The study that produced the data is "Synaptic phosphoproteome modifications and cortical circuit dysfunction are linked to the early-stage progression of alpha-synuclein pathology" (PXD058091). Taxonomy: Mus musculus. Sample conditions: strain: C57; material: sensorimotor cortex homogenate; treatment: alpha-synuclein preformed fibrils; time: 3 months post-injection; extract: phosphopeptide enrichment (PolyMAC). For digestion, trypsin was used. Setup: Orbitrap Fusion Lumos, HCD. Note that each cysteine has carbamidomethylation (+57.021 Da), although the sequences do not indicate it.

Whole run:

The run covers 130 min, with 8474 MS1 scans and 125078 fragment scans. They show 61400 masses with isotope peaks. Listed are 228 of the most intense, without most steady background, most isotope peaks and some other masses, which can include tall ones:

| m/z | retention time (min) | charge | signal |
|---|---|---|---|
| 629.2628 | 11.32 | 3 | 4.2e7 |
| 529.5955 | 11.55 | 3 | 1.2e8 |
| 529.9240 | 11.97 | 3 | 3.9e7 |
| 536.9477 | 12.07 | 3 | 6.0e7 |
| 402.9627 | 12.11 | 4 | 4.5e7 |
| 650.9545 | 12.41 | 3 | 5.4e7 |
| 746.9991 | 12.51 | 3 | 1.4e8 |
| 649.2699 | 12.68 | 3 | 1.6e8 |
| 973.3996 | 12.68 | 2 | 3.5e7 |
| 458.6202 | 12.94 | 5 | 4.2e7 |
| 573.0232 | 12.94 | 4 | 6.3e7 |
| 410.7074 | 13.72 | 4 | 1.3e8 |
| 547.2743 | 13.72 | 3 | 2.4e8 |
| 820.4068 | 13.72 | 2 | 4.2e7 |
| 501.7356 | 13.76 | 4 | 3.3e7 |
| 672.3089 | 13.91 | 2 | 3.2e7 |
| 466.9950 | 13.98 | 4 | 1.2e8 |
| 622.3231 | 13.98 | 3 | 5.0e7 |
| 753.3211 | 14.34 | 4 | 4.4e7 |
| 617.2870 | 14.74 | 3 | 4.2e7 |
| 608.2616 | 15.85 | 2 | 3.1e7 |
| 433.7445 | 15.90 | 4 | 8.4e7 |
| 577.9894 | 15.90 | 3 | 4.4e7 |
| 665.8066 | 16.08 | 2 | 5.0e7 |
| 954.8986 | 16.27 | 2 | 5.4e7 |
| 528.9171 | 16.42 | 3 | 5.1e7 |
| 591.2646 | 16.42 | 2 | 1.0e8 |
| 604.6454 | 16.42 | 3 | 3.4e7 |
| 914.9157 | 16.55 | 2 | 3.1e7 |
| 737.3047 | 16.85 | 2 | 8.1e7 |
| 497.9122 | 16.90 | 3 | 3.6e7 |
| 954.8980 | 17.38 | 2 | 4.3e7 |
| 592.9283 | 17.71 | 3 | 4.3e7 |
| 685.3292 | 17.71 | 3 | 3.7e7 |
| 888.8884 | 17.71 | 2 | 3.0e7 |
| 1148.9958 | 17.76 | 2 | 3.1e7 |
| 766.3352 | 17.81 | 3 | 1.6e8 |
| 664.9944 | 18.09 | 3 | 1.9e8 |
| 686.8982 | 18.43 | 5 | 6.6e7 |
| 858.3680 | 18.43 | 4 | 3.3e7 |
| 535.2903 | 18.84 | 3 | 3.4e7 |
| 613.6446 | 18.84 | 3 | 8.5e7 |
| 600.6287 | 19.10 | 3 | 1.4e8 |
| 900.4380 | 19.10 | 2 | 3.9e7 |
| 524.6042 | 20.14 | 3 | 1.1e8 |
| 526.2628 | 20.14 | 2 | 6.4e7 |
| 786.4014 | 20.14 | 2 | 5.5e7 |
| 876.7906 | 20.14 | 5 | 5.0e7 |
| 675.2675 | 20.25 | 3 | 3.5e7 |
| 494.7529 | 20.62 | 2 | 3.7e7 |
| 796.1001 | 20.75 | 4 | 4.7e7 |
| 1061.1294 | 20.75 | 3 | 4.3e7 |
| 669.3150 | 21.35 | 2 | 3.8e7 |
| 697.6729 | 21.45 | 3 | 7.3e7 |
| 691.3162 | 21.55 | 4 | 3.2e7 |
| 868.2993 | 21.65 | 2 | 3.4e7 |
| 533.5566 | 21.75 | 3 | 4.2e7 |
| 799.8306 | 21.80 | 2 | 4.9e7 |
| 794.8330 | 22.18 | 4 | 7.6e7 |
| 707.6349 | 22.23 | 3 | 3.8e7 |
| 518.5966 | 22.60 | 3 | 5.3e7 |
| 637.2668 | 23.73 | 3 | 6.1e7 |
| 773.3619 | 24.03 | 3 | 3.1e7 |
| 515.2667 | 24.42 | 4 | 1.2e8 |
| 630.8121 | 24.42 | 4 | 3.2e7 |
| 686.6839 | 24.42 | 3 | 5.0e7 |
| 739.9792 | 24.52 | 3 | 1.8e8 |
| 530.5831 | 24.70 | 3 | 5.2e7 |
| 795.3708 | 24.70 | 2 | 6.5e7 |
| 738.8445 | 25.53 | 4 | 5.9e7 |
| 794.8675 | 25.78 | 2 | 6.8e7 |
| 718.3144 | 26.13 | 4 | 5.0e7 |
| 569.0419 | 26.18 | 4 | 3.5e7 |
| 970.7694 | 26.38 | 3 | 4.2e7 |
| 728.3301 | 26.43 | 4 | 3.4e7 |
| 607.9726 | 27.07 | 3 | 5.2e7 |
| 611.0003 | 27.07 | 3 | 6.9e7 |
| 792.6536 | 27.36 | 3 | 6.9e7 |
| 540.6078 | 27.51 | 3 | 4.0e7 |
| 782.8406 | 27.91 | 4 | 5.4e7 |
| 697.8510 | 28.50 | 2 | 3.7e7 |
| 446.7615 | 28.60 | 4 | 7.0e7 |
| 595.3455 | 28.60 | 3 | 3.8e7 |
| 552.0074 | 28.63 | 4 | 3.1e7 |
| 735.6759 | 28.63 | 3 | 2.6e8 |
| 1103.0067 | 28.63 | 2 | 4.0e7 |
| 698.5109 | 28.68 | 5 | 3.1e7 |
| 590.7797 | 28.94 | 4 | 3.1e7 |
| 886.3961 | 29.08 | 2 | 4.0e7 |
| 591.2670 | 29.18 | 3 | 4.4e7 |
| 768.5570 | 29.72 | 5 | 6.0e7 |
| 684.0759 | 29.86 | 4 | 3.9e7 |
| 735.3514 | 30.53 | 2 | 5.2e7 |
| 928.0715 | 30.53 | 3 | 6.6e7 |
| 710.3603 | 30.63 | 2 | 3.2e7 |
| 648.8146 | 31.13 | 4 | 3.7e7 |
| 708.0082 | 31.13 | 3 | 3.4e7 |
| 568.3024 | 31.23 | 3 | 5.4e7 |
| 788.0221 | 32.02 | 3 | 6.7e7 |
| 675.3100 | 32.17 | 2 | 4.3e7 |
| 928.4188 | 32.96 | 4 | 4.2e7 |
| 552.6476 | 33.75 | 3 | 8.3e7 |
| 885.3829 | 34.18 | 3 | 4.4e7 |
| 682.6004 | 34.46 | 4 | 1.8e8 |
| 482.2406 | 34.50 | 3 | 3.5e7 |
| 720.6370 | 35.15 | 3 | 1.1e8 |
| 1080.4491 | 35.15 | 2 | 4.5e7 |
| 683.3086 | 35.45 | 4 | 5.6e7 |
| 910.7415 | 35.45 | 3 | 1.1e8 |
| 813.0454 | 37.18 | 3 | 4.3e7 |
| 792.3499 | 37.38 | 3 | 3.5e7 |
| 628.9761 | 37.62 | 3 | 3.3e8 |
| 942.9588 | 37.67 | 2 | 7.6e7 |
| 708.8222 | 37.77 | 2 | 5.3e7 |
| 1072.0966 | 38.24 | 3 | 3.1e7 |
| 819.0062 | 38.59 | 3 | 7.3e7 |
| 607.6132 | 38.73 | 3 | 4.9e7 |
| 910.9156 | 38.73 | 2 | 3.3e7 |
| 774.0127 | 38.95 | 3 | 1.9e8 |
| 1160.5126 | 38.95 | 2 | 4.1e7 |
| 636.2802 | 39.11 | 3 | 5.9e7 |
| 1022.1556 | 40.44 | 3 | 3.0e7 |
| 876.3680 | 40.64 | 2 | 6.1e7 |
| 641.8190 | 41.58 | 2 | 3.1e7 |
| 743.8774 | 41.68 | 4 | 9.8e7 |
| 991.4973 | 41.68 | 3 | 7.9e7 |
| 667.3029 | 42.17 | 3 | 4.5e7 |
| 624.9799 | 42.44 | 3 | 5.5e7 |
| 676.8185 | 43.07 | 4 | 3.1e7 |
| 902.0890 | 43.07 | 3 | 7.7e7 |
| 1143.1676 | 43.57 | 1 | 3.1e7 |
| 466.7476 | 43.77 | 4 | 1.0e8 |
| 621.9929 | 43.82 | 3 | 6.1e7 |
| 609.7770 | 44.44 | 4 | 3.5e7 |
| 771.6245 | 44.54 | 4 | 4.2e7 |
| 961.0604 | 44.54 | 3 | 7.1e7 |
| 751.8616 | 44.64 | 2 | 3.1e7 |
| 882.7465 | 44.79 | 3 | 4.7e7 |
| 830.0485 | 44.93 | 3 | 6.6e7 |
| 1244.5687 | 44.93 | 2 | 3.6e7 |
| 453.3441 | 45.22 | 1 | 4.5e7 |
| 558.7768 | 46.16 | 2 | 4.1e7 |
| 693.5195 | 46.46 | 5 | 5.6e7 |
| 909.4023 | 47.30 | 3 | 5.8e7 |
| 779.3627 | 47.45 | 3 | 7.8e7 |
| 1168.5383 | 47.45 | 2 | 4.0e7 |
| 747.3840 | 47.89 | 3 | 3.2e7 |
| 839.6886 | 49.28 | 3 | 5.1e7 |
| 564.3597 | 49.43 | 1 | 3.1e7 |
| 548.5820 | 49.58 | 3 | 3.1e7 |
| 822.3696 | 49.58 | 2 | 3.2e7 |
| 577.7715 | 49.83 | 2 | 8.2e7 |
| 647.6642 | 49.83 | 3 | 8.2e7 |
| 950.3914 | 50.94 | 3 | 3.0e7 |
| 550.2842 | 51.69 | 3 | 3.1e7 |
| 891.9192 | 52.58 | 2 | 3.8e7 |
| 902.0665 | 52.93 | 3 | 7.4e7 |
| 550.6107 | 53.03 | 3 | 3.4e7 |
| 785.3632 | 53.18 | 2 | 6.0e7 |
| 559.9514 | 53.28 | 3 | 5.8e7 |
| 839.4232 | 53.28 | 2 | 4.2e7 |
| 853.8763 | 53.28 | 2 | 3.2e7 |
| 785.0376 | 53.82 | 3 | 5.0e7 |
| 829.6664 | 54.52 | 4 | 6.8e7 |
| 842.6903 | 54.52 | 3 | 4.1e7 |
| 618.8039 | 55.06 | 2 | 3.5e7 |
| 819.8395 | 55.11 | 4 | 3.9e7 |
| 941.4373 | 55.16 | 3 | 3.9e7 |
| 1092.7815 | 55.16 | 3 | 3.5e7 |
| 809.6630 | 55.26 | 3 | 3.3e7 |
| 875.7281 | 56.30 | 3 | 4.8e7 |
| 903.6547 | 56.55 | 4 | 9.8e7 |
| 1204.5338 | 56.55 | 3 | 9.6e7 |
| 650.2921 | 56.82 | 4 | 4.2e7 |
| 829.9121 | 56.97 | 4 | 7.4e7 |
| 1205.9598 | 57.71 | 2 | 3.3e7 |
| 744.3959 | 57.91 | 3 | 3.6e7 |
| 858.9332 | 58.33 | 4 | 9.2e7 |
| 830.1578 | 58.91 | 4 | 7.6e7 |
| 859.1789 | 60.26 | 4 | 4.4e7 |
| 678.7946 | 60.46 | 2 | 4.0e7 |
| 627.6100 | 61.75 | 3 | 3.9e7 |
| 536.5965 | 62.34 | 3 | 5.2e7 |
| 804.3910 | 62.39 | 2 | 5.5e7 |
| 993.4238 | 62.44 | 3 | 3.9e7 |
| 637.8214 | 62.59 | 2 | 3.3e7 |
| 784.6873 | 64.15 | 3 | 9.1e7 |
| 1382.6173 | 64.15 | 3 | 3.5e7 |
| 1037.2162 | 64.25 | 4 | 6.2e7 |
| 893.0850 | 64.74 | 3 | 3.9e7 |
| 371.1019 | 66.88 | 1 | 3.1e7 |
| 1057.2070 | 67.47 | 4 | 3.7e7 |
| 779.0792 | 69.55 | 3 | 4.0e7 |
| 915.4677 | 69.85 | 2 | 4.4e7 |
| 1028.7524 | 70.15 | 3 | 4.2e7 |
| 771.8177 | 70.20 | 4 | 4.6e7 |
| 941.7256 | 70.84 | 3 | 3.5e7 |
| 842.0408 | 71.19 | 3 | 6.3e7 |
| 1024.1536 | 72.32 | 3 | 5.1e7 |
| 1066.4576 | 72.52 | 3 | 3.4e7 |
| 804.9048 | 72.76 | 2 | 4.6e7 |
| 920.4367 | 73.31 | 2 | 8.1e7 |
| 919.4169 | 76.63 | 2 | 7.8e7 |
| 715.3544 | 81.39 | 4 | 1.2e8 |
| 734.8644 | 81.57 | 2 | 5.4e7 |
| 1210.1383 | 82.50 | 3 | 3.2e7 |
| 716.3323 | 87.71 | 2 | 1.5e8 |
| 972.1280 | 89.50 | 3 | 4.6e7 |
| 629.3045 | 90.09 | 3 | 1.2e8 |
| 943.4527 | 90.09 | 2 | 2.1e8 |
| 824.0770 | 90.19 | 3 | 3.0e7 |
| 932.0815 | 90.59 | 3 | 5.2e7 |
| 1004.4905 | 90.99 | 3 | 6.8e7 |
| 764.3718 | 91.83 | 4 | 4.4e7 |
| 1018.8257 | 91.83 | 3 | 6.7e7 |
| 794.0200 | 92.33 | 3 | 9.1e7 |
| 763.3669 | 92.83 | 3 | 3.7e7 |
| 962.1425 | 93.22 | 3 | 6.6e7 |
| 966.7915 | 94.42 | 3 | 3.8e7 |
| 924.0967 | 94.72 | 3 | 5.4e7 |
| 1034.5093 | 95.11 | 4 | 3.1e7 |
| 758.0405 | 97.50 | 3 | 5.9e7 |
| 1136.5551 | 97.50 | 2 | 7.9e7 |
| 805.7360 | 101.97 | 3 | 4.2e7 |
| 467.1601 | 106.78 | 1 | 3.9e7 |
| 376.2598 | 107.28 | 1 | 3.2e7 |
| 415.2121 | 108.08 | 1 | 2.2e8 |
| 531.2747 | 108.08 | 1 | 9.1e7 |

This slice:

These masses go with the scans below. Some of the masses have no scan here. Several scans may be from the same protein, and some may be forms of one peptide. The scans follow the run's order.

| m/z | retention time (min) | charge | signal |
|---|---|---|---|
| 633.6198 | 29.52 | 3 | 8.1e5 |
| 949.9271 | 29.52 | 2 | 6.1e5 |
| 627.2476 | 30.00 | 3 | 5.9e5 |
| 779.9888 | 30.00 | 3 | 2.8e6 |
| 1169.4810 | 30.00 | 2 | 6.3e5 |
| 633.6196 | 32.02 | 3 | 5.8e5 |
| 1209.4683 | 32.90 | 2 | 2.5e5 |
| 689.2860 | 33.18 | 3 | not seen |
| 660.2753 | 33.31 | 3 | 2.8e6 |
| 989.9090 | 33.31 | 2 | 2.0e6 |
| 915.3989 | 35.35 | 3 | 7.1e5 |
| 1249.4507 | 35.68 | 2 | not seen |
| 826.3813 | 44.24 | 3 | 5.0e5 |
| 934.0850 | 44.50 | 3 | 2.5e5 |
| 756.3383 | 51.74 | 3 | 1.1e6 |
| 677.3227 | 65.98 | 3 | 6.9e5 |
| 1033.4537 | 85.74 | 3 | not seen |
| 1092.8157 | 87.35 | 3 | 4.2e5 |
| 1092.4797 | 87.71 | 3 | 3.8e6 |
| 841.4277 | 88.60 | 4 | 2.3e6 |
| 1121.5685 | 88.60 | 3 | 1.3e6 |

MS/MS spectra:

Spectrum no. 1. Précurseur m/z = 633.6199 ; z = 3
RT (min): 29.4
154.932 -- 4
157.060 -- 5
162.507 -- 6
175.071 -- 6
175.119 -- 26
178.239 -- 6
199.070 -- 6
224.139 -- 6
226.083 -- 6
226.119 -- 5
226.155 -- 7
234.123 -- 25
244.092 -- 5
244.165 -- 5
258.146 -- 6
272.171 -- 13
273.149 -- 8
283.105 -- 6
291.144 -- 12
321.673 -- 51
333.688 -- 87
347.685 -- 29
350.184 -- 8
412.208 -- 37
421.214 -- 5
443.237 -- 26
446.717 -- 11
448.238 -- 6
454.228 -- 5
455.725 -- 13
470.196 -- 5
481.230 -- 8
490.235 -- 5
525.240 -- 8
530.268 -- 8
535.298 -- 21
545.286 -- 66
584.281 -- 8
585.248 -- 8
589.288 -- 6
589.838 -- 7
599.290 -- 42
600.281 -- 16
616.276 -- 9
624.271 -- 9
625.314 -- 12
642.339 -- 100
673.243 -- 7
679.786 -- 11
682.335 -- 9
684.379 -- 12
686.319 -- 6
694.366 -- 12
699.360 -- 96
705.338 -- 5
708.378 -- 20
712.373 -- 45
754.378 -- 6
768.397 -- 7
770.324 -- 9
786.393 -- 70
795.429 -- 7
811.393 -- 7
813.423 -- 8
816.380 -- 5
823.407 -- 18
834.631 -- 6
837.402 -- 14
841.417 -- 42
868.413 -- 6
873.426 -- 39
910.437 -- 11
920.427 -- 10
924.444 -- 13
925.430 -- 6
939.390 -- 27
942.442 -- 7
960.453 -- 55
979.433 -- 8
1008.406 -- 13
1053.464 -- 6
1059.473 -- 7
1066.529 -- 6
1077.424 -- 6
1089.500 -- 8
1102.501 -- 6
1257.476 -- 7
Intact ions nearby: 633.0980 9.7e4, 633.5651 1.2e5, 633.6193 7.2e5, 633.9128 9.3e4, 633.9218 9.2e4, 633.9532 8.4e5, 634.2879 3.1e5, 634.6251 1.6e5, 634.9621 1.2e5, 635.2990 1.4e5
Peptide matches: {"RASQSS(ph)LESSSGPPCIR": 0.90, "RASQS(ph)SLESSSGPPCIR": 0.05}
From: Regulating synaptic membrane exocytosis protein 1 (Rims1, Q99NE5)
Marked peaks for the first candidate: SS-H2O internal at 157.060, SS internal at 175.071, y1+ at 175.119, y4++ at 273.149, y5++ at 321.673, y6++ at 350.184, b8-H3PO4++ at 421.214, b4+ at 443.237, y3+ at 448.238, b8++ at 470.196, b5+ at 530.268, y4+ at 545.286, b6-H3PO4+ at 599.290, y5-NH3+ at 625.314, y5+ at 642.339, y6-NH3+ at 682.335, y6+ at 699.360, b7-H3PO4+ at 712.373, y7+ at 786.393, b8-H3PO4+ at 841.417, y8+ at 873.426, b8+ at 939.390, y9-H2O+ at 942.442, y9+ at 960.453, b9-H2O+ at 1008.406, y10+ at 1089.500

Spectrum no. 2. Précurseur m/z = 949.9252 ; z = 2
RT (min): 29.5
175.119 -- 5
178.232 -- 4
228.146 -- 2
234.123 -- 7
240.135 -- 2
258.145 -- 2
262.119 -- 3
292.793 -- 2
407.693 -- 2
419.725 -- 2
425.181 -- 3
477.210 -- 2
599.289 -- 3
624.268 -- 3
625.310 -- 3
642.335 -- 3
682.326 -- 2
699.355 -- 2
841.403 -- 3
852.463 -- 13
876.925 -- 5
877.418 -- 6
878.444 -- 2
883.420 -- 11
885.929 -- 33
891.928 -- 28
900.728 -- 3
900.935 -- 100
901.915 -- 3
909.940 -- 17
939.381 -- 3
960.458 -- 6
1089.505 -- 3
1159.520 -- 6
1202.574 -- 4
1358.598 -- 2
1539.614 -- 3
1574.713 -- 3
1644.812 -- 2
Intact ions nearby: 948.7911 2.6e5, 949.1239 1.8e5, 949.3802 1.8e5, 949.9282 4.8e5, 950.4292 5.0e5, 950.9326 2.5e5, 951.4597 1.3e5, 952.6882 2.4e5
Peptide matches: {"RASQSS(ph)LESSSGPPCIR": 0.35, "RAS(ph)QSSLESSSGPPCIR": 0.25, "RASQS(ph)SLESSSGPPCIR": 0.25}
From: Regulating synaptic membrane exocytosis protein 1 (Rims1, Q99NE5)
Marked peaks for the first candidate: y1+ at 175.119, b2+ at 228.146, b6-H3PO4+ at 599.289, y5-NH3+ at 625.310, y5+ at 642.335, y6-NH3+ at 682.326, y6+ at 699.355, b8-H3PO4+ at 841.403, p-H3PO4++ at 900.935, b8+ at 939.381, y9+ at 960.458, y10+ at 1089.505, b12-H3PO4+ at 1159.520, y11+ at 1202.574

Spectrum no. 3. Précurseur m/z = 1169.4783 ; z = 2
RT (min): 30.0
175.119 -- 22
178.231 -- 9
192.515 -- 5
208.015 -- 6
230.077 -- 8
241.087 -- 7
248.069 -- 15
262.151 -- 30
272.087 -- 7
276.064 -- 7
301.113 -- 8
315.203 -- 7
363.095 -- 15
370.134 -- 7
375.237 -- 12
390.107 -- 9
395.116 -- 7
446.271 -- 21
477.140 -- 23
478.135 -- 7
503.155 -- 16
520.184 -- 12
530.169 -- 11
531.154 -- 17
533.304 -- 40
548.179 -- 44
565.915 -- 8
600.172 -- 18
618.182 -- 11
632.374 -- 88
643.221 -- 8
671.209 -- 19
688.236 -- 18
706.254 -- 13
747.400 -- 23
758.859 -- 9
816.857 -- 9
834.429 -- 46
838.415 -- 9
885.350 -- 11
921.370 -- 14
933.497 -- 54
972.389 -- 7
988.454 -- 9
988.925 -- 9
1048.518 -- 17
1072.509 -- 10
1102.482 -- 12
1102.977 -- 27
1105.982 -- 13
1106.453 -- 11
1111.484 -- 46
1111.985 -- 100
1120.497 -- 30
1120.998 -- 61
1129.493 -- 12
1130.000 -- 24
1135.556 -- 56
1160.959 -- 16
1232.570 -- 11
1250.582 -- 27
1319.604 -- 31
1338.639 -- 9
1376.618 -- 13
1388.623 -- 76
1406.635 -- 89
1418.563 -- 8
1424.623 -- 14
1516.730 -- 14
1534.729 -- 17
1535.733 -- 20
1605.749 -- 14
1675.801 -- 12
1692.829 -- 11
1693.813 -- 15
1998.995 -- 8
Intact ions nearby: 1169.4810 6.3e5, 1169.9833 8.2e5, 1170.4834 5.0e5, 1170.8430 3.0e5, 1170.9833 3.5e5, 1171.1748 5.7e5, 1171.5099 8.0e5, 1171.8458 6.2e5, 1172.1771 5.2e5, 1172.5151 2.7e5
Peptide matches: {"SCDNASAKSS(ph)DSDVSDVSAISR": 0.99}
From: Regulating synaptic membrane exocytosis protein 1 (Rims1, Q99NE5)
Marked peaks: y1+ at 175.119, DN internal at 230.077, b2+ at 248.069, y2+ at 262.151, CD internal at 276.064, DNA internal at 301.113, b3+ at 363.095, y3+ at 375.237, CDN internal at 390.107, y4+ at 446.271, b4+ at 477.140, a5+ at 520.184, b5-H2O+ at 530.169, b5-NH3+ at 531.154, y5+ at 533.304, b5+ at 548.179, b6-NH3+ at 618.182, y6+ at 632.374, b7-H2O+ at 688.236, b7+ at 706.254, y7+ at 747.400, y15++ at 816.857, y8+ at 834.429, b9+ at 921.370, y9+ at 933.497, y10+ at 1048.518, p-H3PO4++ at 1120.497, p-H3PO4++ M+1 at 1120.998, y11+ at 1135.556, p-NH3++ at 1160.959, y12-H2O+ at 1232.570, y12+ at 1250.582, y13-H3PO4+ at 1319.604, y14-H3PO4+ at 1406.635, y15-H3PO4+ at 1534.729, y15-H3PO4+ M+1 at 1535.733

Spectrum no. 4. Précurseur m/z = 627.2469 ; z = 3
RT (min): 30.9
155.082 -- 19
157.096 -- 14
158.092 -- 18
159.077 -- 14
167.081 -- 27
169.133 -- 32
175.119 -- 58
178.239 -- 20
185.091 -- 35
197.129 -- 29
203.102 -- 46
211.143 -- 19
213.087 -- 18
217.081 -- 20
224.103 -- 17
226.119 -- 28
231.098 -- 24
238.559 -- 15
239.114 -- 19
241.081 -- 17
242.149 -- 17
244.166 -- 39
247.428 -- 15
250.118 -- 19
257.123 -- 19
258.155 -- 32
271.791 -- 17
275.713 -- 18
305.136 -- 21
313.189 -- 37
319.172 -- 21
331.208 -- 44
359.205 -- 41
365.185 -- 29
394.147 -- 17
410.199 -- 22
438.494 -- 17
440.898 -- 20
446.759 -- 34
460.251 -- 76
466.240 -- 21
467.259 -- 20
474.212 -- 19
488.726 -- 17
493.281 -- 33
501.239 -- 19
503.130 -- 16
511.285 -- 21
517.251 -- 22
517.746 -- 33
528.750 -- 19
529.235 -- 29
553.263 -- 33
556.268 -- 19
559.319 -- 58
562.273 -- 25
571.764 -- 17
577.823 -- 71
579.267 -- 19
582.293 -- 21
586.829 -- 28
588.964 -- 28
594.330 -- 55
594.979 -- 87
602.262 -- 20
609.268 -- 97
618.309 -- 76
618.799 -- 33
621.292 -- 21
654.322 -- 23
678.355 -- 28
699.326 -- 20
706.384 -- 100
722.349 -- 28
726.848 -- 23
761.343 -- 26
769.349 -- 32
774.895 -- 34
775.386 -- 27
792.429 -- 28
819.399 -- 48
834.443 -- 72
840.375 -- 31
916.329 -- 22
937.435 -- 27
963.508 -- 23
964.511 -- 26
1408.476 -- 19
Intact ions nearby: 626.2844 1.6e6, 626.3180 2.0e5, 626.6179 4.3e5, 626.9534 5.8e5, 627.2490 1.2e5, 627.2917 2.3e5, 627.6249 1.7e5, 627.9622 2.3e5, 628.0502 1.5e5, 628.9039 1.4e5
Peptide matches: {"QGS(ph)PTQS(ph)PPADTSFGSR": 0.65, "QGSPT(ph)QS(ph)PPADTSFGSR": 0.15, "QGS(ph)PT(ph)QSPPADTSFGSR": 0.10}
From: Regulating synaptic membrane exocytosis protein 1 (Rims1, Q99NE5)
Marked peaks for the first candidate: a2+ at 158.092, y1+ at 175.119, y3+ at 319.172, y4+ at 466.240, y10++ at 517.746, y5+ at 553.263, y6+ at 654.322, y7+ at 769.349, y8+ at 840.375, y9+ at 937.435

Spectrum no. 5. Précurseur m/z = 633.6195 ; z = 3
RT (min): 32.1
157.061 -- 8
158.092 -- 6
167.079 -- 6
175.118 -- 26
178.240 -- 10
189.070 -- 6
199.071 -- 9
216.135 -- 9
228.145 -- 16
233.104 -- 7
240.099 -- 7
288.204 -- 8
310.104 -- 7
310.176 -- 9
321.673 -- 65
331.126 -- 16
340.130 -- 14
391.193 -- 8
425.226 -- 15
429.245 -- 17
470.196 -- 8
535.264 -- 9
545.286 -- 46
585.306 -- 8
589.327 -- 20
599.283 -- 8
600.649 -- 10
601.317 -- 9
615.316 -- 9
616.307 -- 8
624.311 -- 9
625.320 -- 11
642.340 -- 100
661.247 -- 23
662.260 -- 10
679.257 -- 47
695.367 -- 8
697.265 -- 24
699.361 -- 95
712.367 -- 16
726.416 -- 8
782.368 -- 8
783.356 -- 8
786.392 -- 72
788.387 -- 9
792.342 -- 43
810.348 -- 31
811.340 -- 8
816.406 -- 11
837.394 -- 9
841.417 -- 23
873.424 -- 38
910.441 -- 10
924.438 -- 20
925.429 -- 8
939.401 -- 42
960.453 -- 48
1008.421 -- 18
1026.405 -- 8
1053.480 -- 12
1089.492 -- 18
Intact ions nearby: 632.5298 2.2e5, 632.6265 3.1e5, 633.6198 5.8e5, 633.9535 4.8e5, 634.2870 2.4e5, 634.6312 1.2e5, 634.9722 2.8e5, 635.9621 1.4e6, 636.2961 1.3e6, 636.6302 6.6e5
The same precursor as scan 1, but 3 min later. A modification may sit on another residue here, which would move the fragments between the two sites. Shared peaks include scan 1's y4+, y5+, y5++, y6+, y7+, y8+, y9+ and y10+.
Peptide matches: {"RAS(ph)QSSLESSSGPPCIR": 0.95}
From: Regulating synaptic membrane exocytosis protein 1 (Rims1, Q99NE5)
Marked peaks: y1-NH3+ at 158.092, y1+ at 175.118, b3-H2O++ at 189.070, b2+ at 228.145, y2+ at 288.204, y5++ at 321.673, b6-H2O++ at 340.130, b4-H3PO4+ at 425.226, b8++ at 470.196, y4+ at 545.286, b6-H3PO4+ at 599.283, y5-NH3+ at 625.320, y5+ at 642.340, b6-H2O+ at 679.257, b6+ at 697.265, y6+ at 699.361, b7-H3PO4+ at 712.367, y7+ at 786.392, b7-H2O+ at 792.342, b7+ at 810.348, b8-H3PO4+ at 841.417, y8+ at 873.424, b8+ at 939.401, y9+ at 960.453, b9-H2O+ at 1008.421, y10+ at 1089.492

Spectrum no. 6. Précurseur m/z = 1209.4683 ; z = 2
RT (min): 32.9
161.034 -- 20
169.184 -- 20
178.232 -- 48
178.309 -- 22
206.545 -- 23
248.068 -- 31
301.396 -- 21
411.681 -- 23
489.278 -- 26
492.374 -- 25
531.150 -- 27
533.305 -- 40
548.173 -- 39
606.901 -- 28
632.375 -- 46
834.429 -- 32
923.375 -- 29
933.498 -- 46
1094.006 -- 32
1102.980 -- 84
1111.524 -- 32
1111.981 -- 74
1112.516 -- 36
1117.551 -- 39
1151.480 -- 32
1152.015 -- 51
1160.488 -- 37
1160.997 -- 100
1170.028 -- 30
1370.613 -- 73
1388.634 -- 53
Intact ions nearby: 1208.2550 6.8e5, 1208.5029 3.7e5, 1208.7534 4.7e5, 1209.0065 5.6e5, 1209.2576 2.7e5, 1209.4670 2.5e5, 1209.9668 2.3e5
Against scan 3, this peptide measures about 79.98 Da heavier. Shared peaks include scan 3's b2+, b5+, y5+, y6+, y8+ and y9+.
Peptide matches: {"SCDNASAKS(ph)SDS(ph)DVSDVSAISR": 0.55, "SCDNASAKSS(ph)DS(ph)DVSDVSAISR": 0.25, "SCDNAS(ph)AKSSDS(ph)DVSDVSAISR": 0.05, "other": 0.15}
From: Regulating synaptic membrane exocytosis protein 1 (Rims1, Q99NE5)
Marked peaks for the first candidate: b2+ at 248.068, b5-NH3+ at 531.150, y5+ at 533.305, b5+ at 548.173, y6+ at 632.375, y8+ at 834.429, y9+ at 933.498, y11-H3PO4+ at 1117.551, p-H3PO4++ at 1160.488

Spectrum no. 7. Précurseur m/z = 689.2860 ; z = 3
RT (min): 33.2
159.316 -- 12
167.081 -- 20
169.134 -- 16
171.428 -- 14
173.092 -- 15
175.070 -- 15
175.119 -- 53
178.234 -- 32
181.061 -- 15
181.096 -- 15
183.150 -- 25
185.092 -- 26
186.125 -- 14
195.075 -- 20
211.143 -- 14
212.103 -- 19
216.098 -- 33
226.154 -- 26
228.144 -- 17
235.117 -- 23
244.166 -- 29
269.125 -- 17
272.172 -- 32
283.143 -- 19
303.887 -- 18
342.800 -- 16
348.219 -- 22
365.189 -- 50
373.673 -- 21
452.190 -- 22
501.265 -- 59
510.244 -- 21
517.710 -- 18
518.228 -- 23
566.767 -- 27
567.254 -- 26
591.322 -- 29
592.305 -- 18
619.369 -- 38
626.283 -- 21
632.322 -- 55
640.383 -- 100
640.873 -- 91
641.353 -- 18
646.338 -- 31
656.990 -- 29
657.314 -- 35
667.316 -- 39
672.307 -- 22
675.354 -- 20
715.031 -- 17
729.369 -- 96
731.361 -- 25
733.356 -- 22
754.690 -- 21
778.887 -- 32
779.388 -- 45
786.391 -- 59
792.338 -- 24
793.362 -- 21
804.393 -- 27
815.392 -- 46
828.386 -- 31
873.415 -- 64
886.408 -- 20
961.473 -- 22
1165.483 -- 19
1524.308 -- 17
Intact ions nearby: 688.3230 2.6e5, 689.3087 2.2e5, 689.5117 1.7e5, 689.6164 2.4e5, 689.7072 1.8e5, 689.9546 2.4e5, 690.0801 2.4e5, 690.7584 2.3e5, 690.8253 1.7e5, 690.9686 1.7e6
Peptide matches: {"RASQS(ph)S(ph)LESSSGPPCIRS": 0.35, "RAS(ph)QSS(ph)LESSSGPPCIRS": 0.20, "RAS(ph)QS(ph)SLESSSGPPCIRS": 0.15, "RASQS(ph)SLES(ph)SSGPPCIRS": 0.05, "other": 0.25}
From: Regulating synaptic membrane exocytosis protein 1 (Rims1, Q99NE5), if the peptide is right
Marked peaks for the first candidate: b2+ at 228.144, y6++ at 365.189, y5+ at 632.322, y6+ at 729.369, y7+ at 786.391, b7-H3PO4+ at 792.338, y8+ at 873.415

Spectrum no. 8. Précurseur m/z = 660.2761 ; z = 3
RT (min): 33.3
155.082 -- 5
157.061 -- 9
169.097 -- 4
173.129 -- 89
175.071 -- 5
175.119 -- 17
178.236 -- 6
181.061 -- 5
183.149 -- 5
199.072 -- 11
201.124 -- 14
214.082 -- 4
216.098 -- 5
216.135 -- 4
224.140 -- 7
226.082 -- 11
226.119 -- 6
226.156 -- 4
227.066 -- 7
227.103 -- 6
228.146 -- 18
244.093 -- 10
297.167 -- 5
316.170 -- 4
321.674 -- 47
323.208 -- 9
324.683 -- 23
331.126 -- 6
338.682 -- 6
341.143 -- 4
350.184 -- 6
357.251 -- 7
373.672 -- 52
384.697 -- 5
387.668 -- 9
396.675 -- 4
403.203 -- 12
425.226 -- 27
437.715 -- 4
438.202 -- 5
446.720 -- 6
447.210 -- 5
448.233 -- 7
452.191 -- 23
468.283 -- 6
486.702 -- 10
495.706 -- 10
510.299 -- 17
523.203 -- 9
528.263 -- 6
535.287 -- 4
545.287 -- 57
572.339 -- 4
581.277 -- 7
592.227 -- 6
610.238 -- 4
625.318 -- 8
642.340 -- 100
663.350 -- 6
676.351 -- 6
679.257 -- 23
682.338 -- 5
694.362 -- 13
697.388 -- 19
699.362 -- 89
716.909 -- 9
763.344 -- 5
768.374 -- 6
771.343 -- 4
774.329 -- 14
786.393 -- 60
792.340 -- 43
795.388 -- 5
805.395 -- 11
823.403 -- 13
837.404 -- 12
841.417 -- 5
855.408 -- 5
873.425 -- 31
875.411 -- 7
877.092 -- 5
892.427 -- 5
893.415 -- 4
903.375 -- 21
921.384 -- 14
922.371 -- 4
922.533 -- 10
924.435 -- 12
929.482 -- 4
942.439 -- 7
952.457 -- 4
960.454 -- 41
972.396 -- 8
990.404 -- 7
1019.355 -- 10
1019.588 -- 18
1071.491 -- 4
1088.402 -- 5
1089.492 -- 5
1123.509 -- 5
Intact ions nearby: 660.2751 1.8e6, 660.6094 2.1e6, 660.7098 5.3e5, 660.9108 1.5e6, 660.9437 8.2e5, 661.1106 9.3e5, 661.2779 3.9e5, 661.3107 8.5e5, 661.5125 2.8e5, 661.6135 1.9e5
Relative to scan 1, this peptide measures about 79.97 Da heavier. The peaks in common include scan 1's y5+, y5++, y6+, y6++, y7+, y8+, y9+ and y10+. Shifted by that mass: that scan's b4+ to 523.203, b5+ to 610.238, b8+ to 1019.355.
Peptide matches: {"RAS(ph)QSS(ph)LESSSGPPCIR": 0.75, "RAS(ph)QS(ph)SLESSSGPPCIR": 0.25}
From: Regulating synaptic membrane exocytosis protein 1 (Rims1, Q99NE5)
Marked peaks for the first candidate: GP internal at 155.082, SS-H2O internal at 157.061, SS internal at 175.071, y1+ at 175.119, QS internal at 216.098, b2+ at 228.146, b3-H3PO4+ at 297.167, y5++ at 321.674, y6++ at 350.184, y7-H2O++ at 384.697, b7-H3PO4++ at 396.675, b4-H3PO4+ at 425.226, y3+ at 448.233, b4+ at 523.203, y4-NH3+ at 528.263, y4+ at 545.287, b5-H2O+ at 592.227, b5+ at 610.238, y5-NH3+ at 625.318, y5+ at 642.340, b6-H3PO4+ at 679.257, y6-NH3+ at 682.338, y6+ at 699.362, y7+ at 786.393, b7-H3PO4+ at 792.340, y8-H2O+ at 855.408, y8+ at 873.425, b8-H3PO4+ at 921.384, y9-H2O+ at 942.439, y9+ at 960.454, b8+ at 1019.355, y10-H2O+ at 1071.491, y10+ at 1089.492

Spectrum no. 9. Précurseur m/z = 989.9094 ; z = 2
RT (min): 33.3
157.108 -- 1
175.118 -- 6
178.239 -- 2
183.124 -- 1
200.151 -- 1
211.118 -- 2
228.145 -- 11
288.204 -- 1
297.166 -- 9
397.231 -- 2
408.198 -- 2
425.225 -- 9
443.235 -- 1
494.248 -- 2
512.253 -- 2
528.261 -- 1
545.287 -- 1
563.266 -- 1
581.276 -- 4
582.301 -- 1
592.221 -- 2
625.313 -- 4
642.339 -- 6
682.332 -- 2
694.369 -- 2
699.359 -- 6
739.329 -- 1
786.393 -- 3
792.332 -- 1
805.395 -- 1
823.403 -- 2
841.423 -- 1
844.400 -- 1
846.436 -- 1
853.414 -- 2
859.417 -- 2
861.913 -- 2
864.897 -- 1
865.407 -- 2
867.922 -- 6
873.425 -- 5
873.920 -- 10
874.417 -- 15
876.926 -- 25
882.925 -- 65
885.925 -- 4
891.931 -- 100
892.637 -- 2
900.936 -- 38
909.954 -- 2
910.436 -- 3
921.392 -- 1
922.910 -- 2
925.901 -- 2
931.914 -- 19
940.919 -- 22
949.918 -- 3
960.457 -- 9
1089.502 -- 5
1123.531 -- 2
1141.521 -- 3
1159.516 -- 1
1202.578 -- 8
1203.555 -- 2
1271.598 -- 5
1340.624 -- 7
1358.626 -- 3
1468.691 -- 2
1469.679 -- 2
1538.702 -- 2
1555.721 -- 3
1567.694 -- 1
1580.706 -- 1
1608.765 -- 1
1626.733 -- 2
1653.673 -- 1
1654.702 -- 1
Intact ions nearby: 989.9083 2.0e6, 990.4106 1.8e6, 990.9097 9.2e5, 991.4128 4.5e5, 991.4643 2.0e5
Against scan 1, this peptide measures about 79.97 Da heavier. Recurring here: scan 1's y1+, y4+, y5+, y6+, y7+, y8+, y9+ and y10+.
Peptide matches: {"RAS(ph)QSS(ph)LESSSGPPCIR": 0.70, "RAS(ph)QS(ph)SLESSSGPPCIR": 0.15, "RASQS(ph)S(ph)LESSSGPPCIR": 0.10}
From: Regulating synaptic membrane exocytosis protein 1 (Rims1, Q99NE5)
Marked peaks for the first candidate: y1-H2O+ at 157.108, y1+ at 175.118, a2+ at 200.151, b2-NH3+ at 211.118, b2+ at 228.145, y2+ at 288.204, b3-H3PO4+ at 297.166, b4-H3PO4+ at 425.225, b5-H3PO4+ at 512.253, y4-NH3+ at 528.261, y4+ at 545.287, b5-H2O+ at 592.221, y5-NH3+ at 625.313, y5+ at 642.339, y6-NH3+ at 682.332, y6+ at 699.359, y7+ at 786.393, b7-H3PO4+ at 792.332, y8+ at 873.425, b8-H3PO4+ at 921.392, p-H3PO4++ at 940.919, y9+ at 960.457, y10+ at 1089.502, y11+ at 1202.578, y12-H3PO4+ at 1271.598, y13-H3PO4+ at 1358.626

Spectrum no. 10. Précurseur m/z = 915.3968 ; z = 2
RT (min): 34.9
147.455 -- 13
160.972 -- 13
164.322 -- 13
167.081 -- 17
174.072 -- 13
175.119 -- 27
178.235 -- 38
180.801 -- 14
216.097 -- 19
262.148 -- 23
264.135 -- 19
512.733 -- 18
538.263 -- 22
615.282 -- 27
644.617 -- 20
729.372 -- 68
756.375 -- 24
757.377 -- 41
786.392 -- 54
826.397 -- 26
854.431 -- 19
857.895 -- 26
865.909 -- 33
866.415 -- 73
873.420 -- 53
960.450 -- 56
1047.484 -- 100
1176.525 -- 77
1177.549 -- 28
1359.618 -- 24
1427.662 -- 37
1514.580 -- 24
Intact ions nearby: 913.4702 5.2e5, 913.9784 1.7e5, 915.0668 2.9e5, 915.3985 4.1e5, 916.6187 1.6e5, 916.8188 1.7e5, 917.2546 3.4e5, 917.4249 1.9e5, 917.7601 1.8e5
Peptide matches: {"ASQS(ph)SLESSSGPPCIRS": 0.40, "AS(ph)QSSLESSSGPPCIRS": 0.30, "ASQSS(ph)LESSSGPPCIRS": 0.20}
From: Regulating synaptic membrane exocytosis protein 1 (Rims1, Q99NE5)
Marked peaks for the first candidate: SQ internal at 216.097, y2+ at 262.148, y5-NH3+ at 615.282, y6+ at 729.372, y7+ at 786.392, y8+ at 873.420, y9+ at 960.450, y10+ at 1047.484, y11+ at 1176.525, y13-NH3+ at 1359.618

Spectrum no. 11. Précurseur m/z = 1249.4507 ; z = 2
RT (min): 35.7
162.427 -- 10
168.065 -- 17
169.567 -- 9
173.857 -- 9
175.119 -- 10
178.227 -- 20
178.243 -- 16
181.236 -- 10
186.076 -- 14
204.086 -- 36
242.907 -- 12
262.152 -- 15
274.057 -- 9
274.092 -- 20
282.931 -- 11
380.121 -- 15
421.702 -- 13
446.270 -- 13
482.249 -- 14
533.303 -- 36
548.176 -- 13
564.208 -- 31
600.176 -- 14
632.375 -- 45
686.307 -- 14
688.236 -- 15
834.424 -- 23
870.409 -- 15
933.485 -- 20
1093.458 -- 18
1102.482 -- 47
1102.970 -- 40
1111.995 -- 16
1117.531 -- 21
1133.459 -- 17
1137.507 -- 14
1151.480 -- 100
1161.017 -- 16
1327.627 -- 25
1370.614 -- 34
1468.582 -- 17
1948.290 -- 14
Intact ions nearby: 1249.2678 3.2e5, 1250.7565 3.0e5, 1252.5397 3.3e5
Peptide matches: {"SCDNASAKS(ph)S(ph)DS(ph)DVSDVSAISR": 0.30, "SCDNAS(ph)AKS(ph)SDS(ph)DVSDVSAISR": 0.25, "SCDNAS(ph)AKSS(ph)DS(ph)DVSDVSAISR": 0.15, "S(ph)CDNASAKS(ph)SDS(ph)DVSDVSAISR": 0.05, "other": 0.25}
From: Regulating synaptic membrane exocytosis protein 1 (Rims1, Q99NE5), if the peptide is right
Marked peaks for the first candidate: y1+ at 175.119, y2+ at 262.152, y4+ at 446.270, y5+ at 533.303, b5+ at 548.176, y6+ at 632.375, b7-H2O+ at 688.236, y8+ at 834.424, y9+ at 933.485, y11-H3PO4+ at 1117.531

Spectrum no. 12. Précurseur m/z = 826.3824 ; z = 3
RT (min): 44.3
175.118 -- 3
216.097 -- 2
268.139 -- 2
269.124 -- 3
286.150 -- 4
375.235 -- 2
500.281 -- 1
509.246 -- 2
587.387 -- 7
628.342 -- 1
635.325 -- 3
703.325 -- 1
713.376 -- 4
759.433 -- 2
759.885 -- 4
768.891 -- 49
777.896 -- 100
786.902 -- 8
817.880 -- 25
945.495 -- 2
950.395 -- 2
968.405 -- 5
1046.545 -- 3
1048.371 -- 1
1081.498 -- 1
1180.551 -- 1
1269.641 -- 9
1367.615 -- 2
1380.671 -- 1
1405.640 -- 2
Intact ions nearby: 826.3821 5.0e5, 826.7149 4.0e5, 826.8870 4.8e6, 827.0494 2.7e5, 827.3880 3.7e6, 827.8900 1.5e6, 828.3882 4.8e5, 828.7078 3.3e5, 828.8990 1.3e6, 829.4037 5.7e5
Peptide matches: {"SQT(ph)PLSTAAVSSQDTASHGAPLDR": 0.25, "SQTPLSTAAVSSQDTAS(ph)HGAPLDR": 0.10, "SQTPLSTAAVSS(ph)QDTASHGAPLDR": 0.05, "SQTPLSTAAVS(ph)SQDTASHGAPLDR": 0.05, "other": 0.55}
From: Regulating synaptic membrane exocytosis protein 1 (Rims1, Q99NE5), if the peptide is right
Marked peaks for the first candidate: y1+ at 175.118, b2+ at 216.097, y4+ at 500.281, y6+ at 628.342

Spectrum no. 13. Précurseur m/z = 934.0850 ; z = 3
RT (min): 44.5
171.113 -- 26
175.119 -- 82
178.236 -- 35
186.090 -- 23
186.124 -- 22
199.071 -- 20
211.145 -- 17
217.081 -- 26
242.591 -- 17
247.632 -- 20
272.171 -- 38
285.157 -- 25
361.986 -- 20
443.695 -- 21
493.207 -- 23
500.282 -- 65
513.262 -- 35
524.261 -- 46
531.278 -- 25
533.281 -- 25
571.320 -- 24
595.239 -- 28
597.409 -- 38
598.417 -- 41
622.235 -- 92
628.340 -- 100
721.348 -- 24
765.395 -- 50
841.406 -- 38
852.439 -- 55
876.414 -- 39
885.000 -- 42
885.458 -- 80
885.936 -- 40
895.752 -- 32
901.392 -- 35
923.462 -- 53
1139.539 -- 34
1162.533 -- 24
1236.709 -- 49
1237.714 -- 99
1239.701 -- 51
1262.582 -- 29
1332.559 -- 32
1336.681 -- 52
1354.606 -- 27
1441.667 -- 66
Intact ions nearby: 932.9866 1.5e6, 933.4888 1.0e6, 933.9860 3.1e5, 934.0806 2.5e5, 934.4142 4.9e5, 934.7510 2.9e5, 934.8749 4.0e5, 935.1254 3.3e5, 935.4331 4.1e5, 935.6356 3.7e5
Peptide matches: {"SRS(ph)QT(ph)PLSTAAVSSQDTASHGAPLDR": 0.35, "S(ph)RSQT(ph)PLSTAAVSSQDTASHGAPLDR": 0.30, "S(ph)RS(ph)QTPLSTAAVSSQDTASHGAPLDR": 0.15, "other": 0.20}
From: Regulating synaptic membrane exocytosis protein 1 (Rims1, Q99NE5), if the peptide is right
Marked peaks for the first candidate: y1+ at 175.119, y4+ at 500.282, y5+ at 571.320, b10++ at 595.239, b5-H3PO4+ at 622.235, y6+ at 628.340, y14++ at 721.348, y7+ at 765.395, y8+ at 852.439, y9+ at 923.462, y11+ at 1139.539, b11-H3PO4+ at 1162.533, y14+ at 1441.667

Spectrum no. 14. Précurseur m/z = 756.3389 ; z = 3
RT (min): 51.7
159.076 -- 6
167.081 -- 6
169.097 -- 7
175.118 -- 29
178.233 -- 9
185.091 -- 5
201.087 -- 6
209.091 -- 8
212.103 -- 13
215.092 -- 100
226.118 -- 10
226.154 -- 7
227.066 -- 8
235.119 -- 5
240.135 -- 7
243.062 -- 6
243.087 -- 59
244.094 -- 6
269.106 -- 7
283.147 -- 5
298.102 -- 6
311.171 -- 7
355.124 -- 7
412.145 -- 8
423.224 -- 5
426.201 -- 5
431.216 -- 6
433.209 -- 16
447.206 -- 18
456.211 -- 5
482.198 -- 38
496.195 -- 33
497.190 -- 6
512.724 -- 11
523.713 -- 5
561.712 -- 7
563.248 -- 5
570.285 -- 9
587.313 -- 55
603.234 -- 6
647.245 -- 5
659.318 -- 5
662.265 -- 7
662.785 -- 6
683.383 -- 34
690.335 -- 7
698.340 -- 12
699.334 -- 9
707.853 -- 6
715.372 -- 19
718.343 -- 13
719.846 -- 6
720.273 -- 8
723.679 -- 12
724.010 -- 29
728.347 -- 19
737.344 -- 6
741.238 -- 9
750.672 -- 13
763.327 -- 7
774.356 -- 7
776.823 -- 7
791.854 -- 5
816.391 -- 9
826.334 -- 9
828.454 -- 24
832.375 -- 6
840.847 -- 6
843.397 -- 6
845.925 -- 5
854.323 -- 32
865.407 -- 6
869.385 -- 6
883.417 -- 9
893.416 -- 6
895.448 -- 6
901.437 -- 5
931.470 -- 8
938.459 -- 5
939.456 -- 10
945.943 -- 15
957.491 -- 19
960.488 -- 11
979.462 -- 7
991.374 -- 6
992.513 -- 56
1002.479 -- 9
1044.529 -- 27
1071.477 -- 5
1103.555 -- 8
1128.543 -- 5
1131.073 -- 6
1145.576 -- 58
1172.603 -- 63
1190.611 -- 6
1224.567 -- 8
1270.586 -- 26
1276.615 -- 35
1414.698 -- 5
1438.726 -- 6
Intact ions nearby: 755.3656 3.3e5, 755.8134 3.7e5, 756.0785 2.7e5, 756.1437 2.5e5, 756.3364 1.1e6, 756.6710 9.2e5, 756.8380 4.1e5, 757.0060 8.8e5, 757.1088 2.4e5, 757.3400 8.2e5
Peptide matches: {"GRS(ph)AECLHMTSELQPSLDR": 0.99}
From: Regulating synaptic membrane exocytosis protein 1 (Rims1, Q99NE5)
Marked peaks: y1+ at 175.118, b3-H3PO4+ at 283.147, TSEL internal at 431.216, b8-H3PO4++ at 447.206, b8++ at 496.195, b9-H3PO4++ at 512.724, b9++ at 561.712, b10-H3PO4++ at 563.248, y5-NH3+ at 570.285, y5+ at 587.313, b10-H2O++ at 603.234, b11-NH3++ at 647.245, y6-NH3+ at 698.340, y6+ at 715.372, b12++ at 720.273, p-H3PO4+++ at 723.679, p-H3PO4+++ M+1 at 724.010, b6+ at 741.238, b13++ at 776.823, b14-H3PO4++ at 791.854, y7+ at 828.454, b14++ at 840.847, b7+ at 854.323, y8+ at 957.491, b8+ at 991.374, y9+ at 1044.529, y10-NH3+ at 1128.543, y10+ at 1145.576, y11+ at 1276.615

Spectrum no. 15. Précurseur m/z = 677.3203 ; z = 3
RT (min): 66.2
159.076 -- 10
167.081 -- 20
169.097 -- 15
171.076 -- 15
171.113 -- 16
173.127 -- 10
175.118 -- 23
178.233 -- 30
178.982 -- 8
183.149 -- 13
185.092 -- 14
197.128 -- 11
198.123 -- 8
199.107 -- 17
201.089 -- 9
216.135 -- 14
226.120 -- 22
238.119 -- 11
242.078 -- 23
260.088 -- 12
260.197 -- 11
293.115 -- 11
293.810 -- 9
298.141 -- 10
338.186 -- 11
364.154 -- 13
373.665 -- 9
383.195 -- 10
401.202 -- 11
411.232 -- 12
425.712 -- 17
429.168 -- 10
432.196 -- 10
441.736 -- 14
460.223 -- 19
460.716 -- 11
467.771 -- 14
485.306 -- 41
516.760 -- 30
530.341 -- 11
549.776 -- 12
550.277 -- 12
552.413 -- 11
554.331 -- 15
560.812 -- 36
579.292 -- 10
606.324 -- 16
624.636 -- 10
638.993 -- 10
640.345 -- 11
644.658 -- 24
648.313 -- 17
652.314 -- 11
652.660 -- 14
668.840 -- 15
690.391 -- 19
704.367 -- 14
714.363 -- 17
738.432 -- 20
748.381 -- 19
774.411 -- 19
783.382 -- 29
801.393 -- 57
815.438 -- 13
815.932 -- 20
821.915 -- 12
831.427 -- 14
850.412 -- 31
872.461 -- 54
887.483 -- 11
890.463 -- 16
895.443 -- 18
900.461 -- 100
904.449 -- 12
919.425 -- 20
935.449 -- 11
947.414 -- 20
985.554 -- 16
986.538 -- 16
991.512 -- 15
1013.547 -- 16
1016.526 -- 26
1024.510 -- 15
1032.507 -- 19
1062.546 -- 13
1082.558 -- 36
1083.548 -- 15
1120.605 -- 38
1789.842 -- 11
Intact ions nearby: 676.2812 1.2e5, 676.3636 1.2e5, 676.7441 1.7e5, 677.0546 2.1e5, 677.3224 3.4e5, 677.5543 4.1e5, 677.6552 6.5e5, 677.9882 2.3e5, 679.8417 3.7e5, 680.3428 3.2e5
Peptide matches: {"MERPSISVIS(ph)PTS(ph)PGALK": 0.90}
From: Regulating synaptic membrane exocytosis protein 1 (Rims1, Q99NE5)
Marked peaks: PGA internal at 226.120, y2+ at 260.197, b7++ at 401.202, y8++ at 425.712, b8-H2O++ at 441.736, y9-H3PO4++ at 460.223, y5+ at 485.306, y10-H3PO4++ at 516.760, y6-H3PO4+ at 554.331, p-H3PO4+++ at 644.658, y6+ at 652.314, b6+ at 714.363, b7-H2O+ at 783.382, b7+ at 801.393, y8+ at 850.412, b8+ at 900.461, y9-H3PO4+ at 919.425, a9+ at 985.554, b9+ at 1013.547, y10-H3PO4+ at 1032.507, b10-H3PO4+ at 1082.558

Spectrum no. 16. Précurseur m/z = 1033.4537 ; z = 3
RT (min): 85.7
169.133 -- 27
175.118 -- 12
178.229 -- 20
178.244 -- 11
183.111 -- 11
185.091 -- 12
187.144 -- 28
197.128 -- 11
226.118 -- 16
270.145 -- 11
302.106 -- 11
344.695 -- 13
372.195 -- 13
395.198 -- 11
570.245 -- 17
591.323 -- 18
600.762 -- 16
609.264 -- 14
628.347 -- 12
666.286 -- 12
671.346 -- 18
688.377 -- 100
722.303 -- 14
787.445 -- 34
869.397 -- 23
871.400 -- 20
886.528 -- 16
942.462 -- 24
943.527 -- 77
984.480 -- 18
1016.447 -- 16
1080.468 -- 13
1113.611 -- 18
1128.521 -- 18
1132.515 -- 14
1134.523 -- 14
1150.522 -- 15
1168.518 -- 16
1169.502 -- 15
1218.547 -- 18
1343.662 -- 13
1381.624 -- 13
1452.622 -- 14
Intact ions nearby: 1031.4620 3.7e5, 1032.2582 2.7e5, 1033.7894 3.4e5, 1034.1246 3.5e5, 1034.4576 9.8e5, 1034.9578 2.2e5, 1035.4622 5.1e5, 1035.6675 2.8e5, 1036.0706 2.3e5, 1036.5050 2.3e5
Peptide matches: {"SQRIS(ph)DSDIS(ph)DYEVDDGIGVVPPVGYR": 0.20, "SQRISDS(ph)DIS(ph)DYEVDDGIGVVPPVGYR": 0.20, "SQRIS(ph)DSDISDY(ph)EVDDGIGVVPPVGYR": 0.15, "SQRISDS(ph)DISDY(ph)EVDDGIGVVPPVGYR": 0.10, "other": 0.35}
From: Regulating synaptic membrane exocytosis protein 1 (Rims1, Q99NE5), if the peptide is right
Marked peaks for the first candidate: VP-CO internal at 169.133, y1+ at 175.118, VP internal at 197.128, y6++ at 344.695, b3+ at 372.195, y3+ at 395.198, y5+ at 591.323, y6-NH3+ at 671.346, y6+ at 688.377, y7+ at 787.445, b8-H3PO4+ at 871.400, y8+ at 886.528, y9+ at 943.527, b9-H3PO4+ at 984.480

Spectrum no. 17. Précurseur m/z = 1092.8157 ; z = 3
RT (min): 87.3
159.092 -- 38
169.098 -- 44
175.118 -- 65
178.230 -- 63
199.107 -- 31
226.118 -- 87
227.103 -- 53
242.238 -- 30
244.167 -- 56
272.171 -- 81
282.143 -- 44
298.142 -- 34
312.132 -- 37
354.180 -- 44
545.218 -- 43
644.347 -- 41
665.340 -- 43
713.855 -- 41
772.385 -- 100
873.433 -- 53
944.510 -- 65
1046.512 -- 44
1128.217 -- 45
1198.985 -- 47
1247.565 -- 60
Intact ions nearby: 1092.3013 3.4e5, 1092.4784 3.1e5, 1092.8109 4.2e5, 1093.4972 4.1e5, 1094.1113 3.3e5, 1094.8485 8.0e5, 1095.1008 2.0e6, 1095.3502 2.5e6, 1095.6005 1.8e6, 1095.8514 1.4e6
Peptide matches: {"S(ph)GAWFFGSGPQQPSQDGTLSDTATGAGSEVPR isolated at M+1": 0.25, "SGAWFFGS(ph)GPQQPSQDGTLSDTATGAGSEVPR isolated at M+1": 0.15, "SGAWFFGSGPQQPS(ph)QDGTLSDTATGAGSEVPR isolated at M+1": 0.10, "SGAWFFGSGPQQPSQDGT(ph)LSDTATGAGSEVPR isolated at M+1": 0.05, "other": 0.45}
From: Regulating synaptic membrane exocytosis protein 1 (Rims1, Q99NE5), if the peptide is right
Marked peaks for the first candidate: immonium W at 159.092, y1+ at 175.118, y2+ at 272.171, y6+ at 644.347, y8+ at 772.385, y9+ at 873.433, y13+ at 1247.565

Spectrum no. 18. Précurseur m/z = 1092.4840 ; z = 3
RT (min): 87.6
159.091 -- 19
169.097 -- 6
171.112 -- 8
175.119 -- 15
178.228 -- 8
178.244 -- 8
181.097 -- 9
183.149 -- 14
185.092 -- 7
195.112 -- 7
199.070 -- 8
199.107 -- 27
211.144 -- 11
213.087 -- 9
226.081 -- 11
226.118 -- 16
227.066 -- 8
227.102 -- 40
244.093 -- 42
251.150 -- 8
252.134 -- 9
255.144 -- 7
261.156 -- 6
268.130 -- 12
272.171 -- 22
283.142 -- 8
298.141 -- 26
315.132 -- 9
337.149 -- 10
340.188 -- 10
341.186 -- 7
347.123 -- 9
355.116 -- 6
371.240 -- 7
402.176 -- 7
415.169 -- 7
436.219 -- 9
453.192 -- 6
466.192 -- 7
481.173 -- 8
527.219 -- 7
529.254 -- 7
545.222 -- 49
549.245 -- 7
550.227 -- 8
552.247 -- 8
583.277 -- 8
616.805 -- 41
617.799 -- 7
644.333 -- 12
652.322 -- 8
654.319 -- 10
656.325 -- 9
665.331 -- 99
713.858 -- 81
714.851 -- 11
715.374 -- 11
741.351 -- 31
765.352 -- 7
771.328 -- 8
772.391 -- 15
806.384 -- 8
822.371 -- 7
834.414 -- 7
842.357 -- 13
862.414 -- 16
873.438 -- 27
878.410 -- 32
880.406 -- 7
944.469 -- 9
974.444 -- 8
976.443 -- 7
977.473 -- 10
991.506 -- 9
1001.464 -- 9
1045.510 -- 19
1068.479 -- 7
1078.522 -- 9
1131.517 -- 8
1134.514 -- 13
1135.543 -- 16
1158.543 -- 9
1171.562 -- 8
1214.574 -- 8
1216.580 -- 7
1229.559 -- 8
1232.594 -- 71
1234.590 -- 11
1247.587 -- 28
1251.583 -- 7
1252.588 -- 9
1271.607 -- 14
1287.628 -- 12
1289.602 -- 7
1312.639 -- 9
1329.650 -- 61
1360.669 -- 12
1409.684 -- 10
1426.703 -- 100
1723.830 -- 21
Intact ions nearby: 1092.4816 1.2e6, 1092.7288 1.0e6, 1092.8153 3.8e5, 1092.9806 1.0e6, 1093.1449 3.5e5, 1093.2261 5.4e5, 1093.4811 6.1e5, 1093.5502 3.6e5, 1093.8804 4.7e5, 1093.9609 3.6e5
Peptide matches: {"SGAWFFGS(ph)GPQQPSQDGTLSDTATGAGSEVPR": 0.60, "SGAWFFGSGPQQPS(ph)QDGTLSDTATGAGSEVPR": 0.20, "SGAWFFGSGPQQPSQDGT(ph)LSDTATGAGSEVPR": 0.10}
From: Regulating synaptic membrane exocytosis protein 1 (Rims1, Q99NE5)
Marked peaks for the first candidate: immonium W at 159.091, y1+ at 175.119, y2-NH3+ at 255.144, y2+ at 272.171, y3+ at 371.240, b4+ at 402.176, b5+ at 549.245, y6+ at 644.333, y7+ at 715.374, y8+ at 772.391, y9+ at 873.438, y10+ at 944.469, y13-H2O+ at 1229.559, y13+ at 1247.587, y14+ at 1360.669

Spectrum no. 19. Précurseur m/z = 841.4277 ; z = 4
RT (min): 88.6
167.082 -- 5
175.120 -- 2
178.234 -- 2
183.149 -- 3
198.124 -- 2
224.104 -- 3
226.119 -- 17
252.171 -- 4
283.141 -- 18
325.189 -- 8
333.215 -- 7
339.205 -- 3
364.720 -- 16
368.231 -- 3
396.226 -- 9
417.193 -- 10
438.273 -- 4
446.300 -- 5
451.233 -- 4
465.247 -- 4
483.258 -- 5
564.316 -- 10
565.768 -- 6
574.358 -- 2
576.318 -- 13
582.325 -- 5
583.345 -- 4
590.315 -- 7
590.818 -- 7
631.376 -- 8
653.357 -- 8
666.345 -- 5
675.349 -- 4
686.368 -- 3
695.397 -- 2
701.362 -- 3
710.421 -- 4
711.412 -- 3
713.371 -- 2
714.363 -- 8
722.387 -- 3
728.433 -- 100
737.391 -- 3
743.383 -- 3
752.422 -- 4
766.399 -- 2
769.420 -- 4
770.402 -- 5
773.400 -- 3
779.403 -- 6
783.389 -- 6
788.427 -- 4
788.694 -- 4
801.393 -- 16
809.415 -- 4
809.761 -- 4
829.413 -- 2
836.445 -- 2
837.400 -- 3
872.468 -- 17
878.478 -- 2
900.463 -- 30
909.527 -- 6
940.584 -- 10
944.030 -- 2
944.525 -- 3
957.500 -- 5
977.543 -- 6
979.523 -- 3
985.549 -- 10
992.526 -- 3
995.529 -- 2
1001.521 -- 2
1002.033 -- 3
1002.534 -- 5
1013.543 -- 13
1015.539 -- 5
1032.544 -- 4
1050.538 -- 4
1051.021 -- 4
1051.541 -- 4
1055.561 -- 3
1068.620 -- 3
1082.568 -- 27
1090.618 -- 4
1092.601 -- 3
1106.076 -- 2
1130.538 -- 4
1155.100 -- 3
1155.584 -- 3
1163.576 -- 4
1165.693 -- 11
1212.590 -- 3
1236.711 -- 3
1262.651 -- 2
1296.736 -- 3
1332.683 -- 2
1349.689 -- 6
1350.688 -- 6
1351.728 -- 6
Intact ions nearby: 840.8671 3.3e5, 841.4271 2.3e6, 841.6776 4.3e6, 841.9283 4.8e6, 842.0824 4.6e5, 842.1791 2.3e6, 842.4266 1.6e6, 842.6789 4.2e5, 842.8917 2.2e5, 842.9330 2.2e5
Relative to scan 15, this peptide measures about 1332.74 Da heavier. Recurring here: that scan's b6+, b7+, b8+ and b9+.
Peptide matches: {"MERPSISVIS(ph)PTS(ph)PGALKDAPQVLPGQLSVK": 0.90}
From: Regulating synaptic membrane exocytosis protein 1 (Rims1, Q99NE5)
Marked peaks: PQ-CO internal at 198.124, PQ internal at 226.119, PGQ internal at 283.141, PQV internal at 325.189, y3+ at 333.215, PGAL internal at 339.205, y7++ at 364.720, APQV internal at 396.226, b3+ at 417.193, PQVL internal at 438.273, y4+ at 446.300, PGQLS internal at 483.258, y5+ at 574.358, PGALKD internal at 582.325, y11++ at 583.345, b11-H3PO4++ at 590.315, b11-H3PO4++ M+1 at 590.818, y6+ at 631.376, a6+ at 686.368, y7-H2O+ at 710.421, y7-NH3+ at 711.412, b6+ at 714.363, y7+ at 728.433, a7+ at 773.400, b7-H2O+ at 783.389, b7+ at 801.393, a8+ at 872.468, b8+ at 900.463, y18++ at 909.527, y9+ at 940.584, y19-H3PO4++ at 944.030, y19-H3PO4++ M+1 at 944.525, a9+ at 985.549, b9-H2O+ at 995.529, b9+ at 1013.543, b10-H3PO4+ at 1082.568, y11+ at 1165.693, b23-H3PO4++ at 1212.590

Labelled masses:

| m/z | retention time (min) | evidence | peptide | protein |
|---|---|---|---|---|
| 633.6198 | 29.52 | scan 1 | RASQSS(ph)LESSSGPPCIR (site uncertain) | Rims1 |
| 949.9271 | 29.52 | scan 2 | RASQSS(ph)LESSSGPPCIR (site uncertain) | Rims1 |
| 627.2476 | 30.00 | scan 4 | QGS(ph)PTQS(ph)PPADTSFGSR (site uncertain) | Rims1 |
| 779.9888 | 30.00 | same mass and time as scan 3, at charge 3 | SCDNASAKSS(ph)DSDVSDVSAISR | Rims1 |
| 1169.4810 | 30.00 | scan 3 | SCDNASAKSS(ph)DSDVSDVSAISR | Rims1 |
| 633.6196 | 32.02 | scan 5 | RAS(ph)QSSLESSSGPPCIR | Rims1 |
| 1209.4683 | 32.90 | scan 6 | SCDNASAKS(ph)SDS(ph)DVSDVSAISR (site uncertain) | Rims1 |
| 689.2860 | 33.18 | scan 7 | RASQS(ph)S(ph)LESSSGPPCIRS (only a guess) | Rims1, if the peptide is right |
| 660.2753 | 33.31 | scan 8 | RAS(ph)QSS(ph)LESSSGPPCIR (site uncertain) | Rims1 |
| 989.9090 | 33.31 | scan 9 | RAS(ph)QSS(ph)LESSSGPPCIR (site uncertain) | Rims1 |
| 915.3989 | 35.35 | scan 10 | ASQS(ph)SLESSSGPPCIRS (site uncertain) | Rims1 |
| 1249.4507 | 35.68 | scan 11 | SCDNASAKS(ph)S(ph)DS(ph)DVSDVSAISR (only a guess) | Rims1, if the peptide is right |
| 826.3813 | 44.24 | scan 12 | SQT(ph)PLSTAAVSSQDTASHGAPLDR (only a guess) | Rims1, if the peptide is right |
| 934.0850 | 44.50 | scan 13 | SRS(ph)QT(ph)PLSTAAVSSQDTASHGAPLDR (only a guess) | Rims1, if the peptide is right |
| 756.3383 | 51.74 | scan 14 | GRS(ph)AECLHMTSELQPSLDR | Rims1 |
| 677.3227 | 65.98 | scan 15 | MERPSISVIS(ph)PTS(ph)PGALK | Rims1 |
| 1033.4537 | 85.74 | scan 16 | SQRIS(ph)DSDIS(ph)DYEVDDGIGVVPPVGYR (only a guess) | Rims1, if the peptide is right |
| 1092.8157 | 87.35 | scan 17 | S(ph)GAWFFGSGPQQPSQDGTLSDTATGAGSEVPR isolated at M+1 (only a guess) | Rims1, if the peptide is right |
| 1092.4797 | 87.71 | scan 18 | SGAWFFGS(ph)GPQQPSQDGTLSDTATGAGSEVPR (site uncertain) | Rims1 |
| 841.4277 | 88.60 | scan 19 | MERPSISVIS(ph)PTS(ph)PGALKDAPQVLPGQLSVK | Rims1 |
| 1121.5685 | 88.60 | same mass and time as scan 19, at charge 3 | MERPSISVIS(ph)PTS(ph)PGALKDAPQVLPGQLSVK | Rims1 |

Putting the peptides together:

- Scans 1, 2, 3, 4, 5, 6, 8, 9, 10, 14, 15, 18 and 19: 8 peptides of Regulating synaptic membrane exocytosis protein 1 (Rims1, Q99NE5). These scans cover residues 198-229, 554-584, 864-882, 1021-1037, 1102-1123 and 1446-1463 of its 1463 residues. Scans 7, 11, 12, 13, 16 and 17 may belong here too.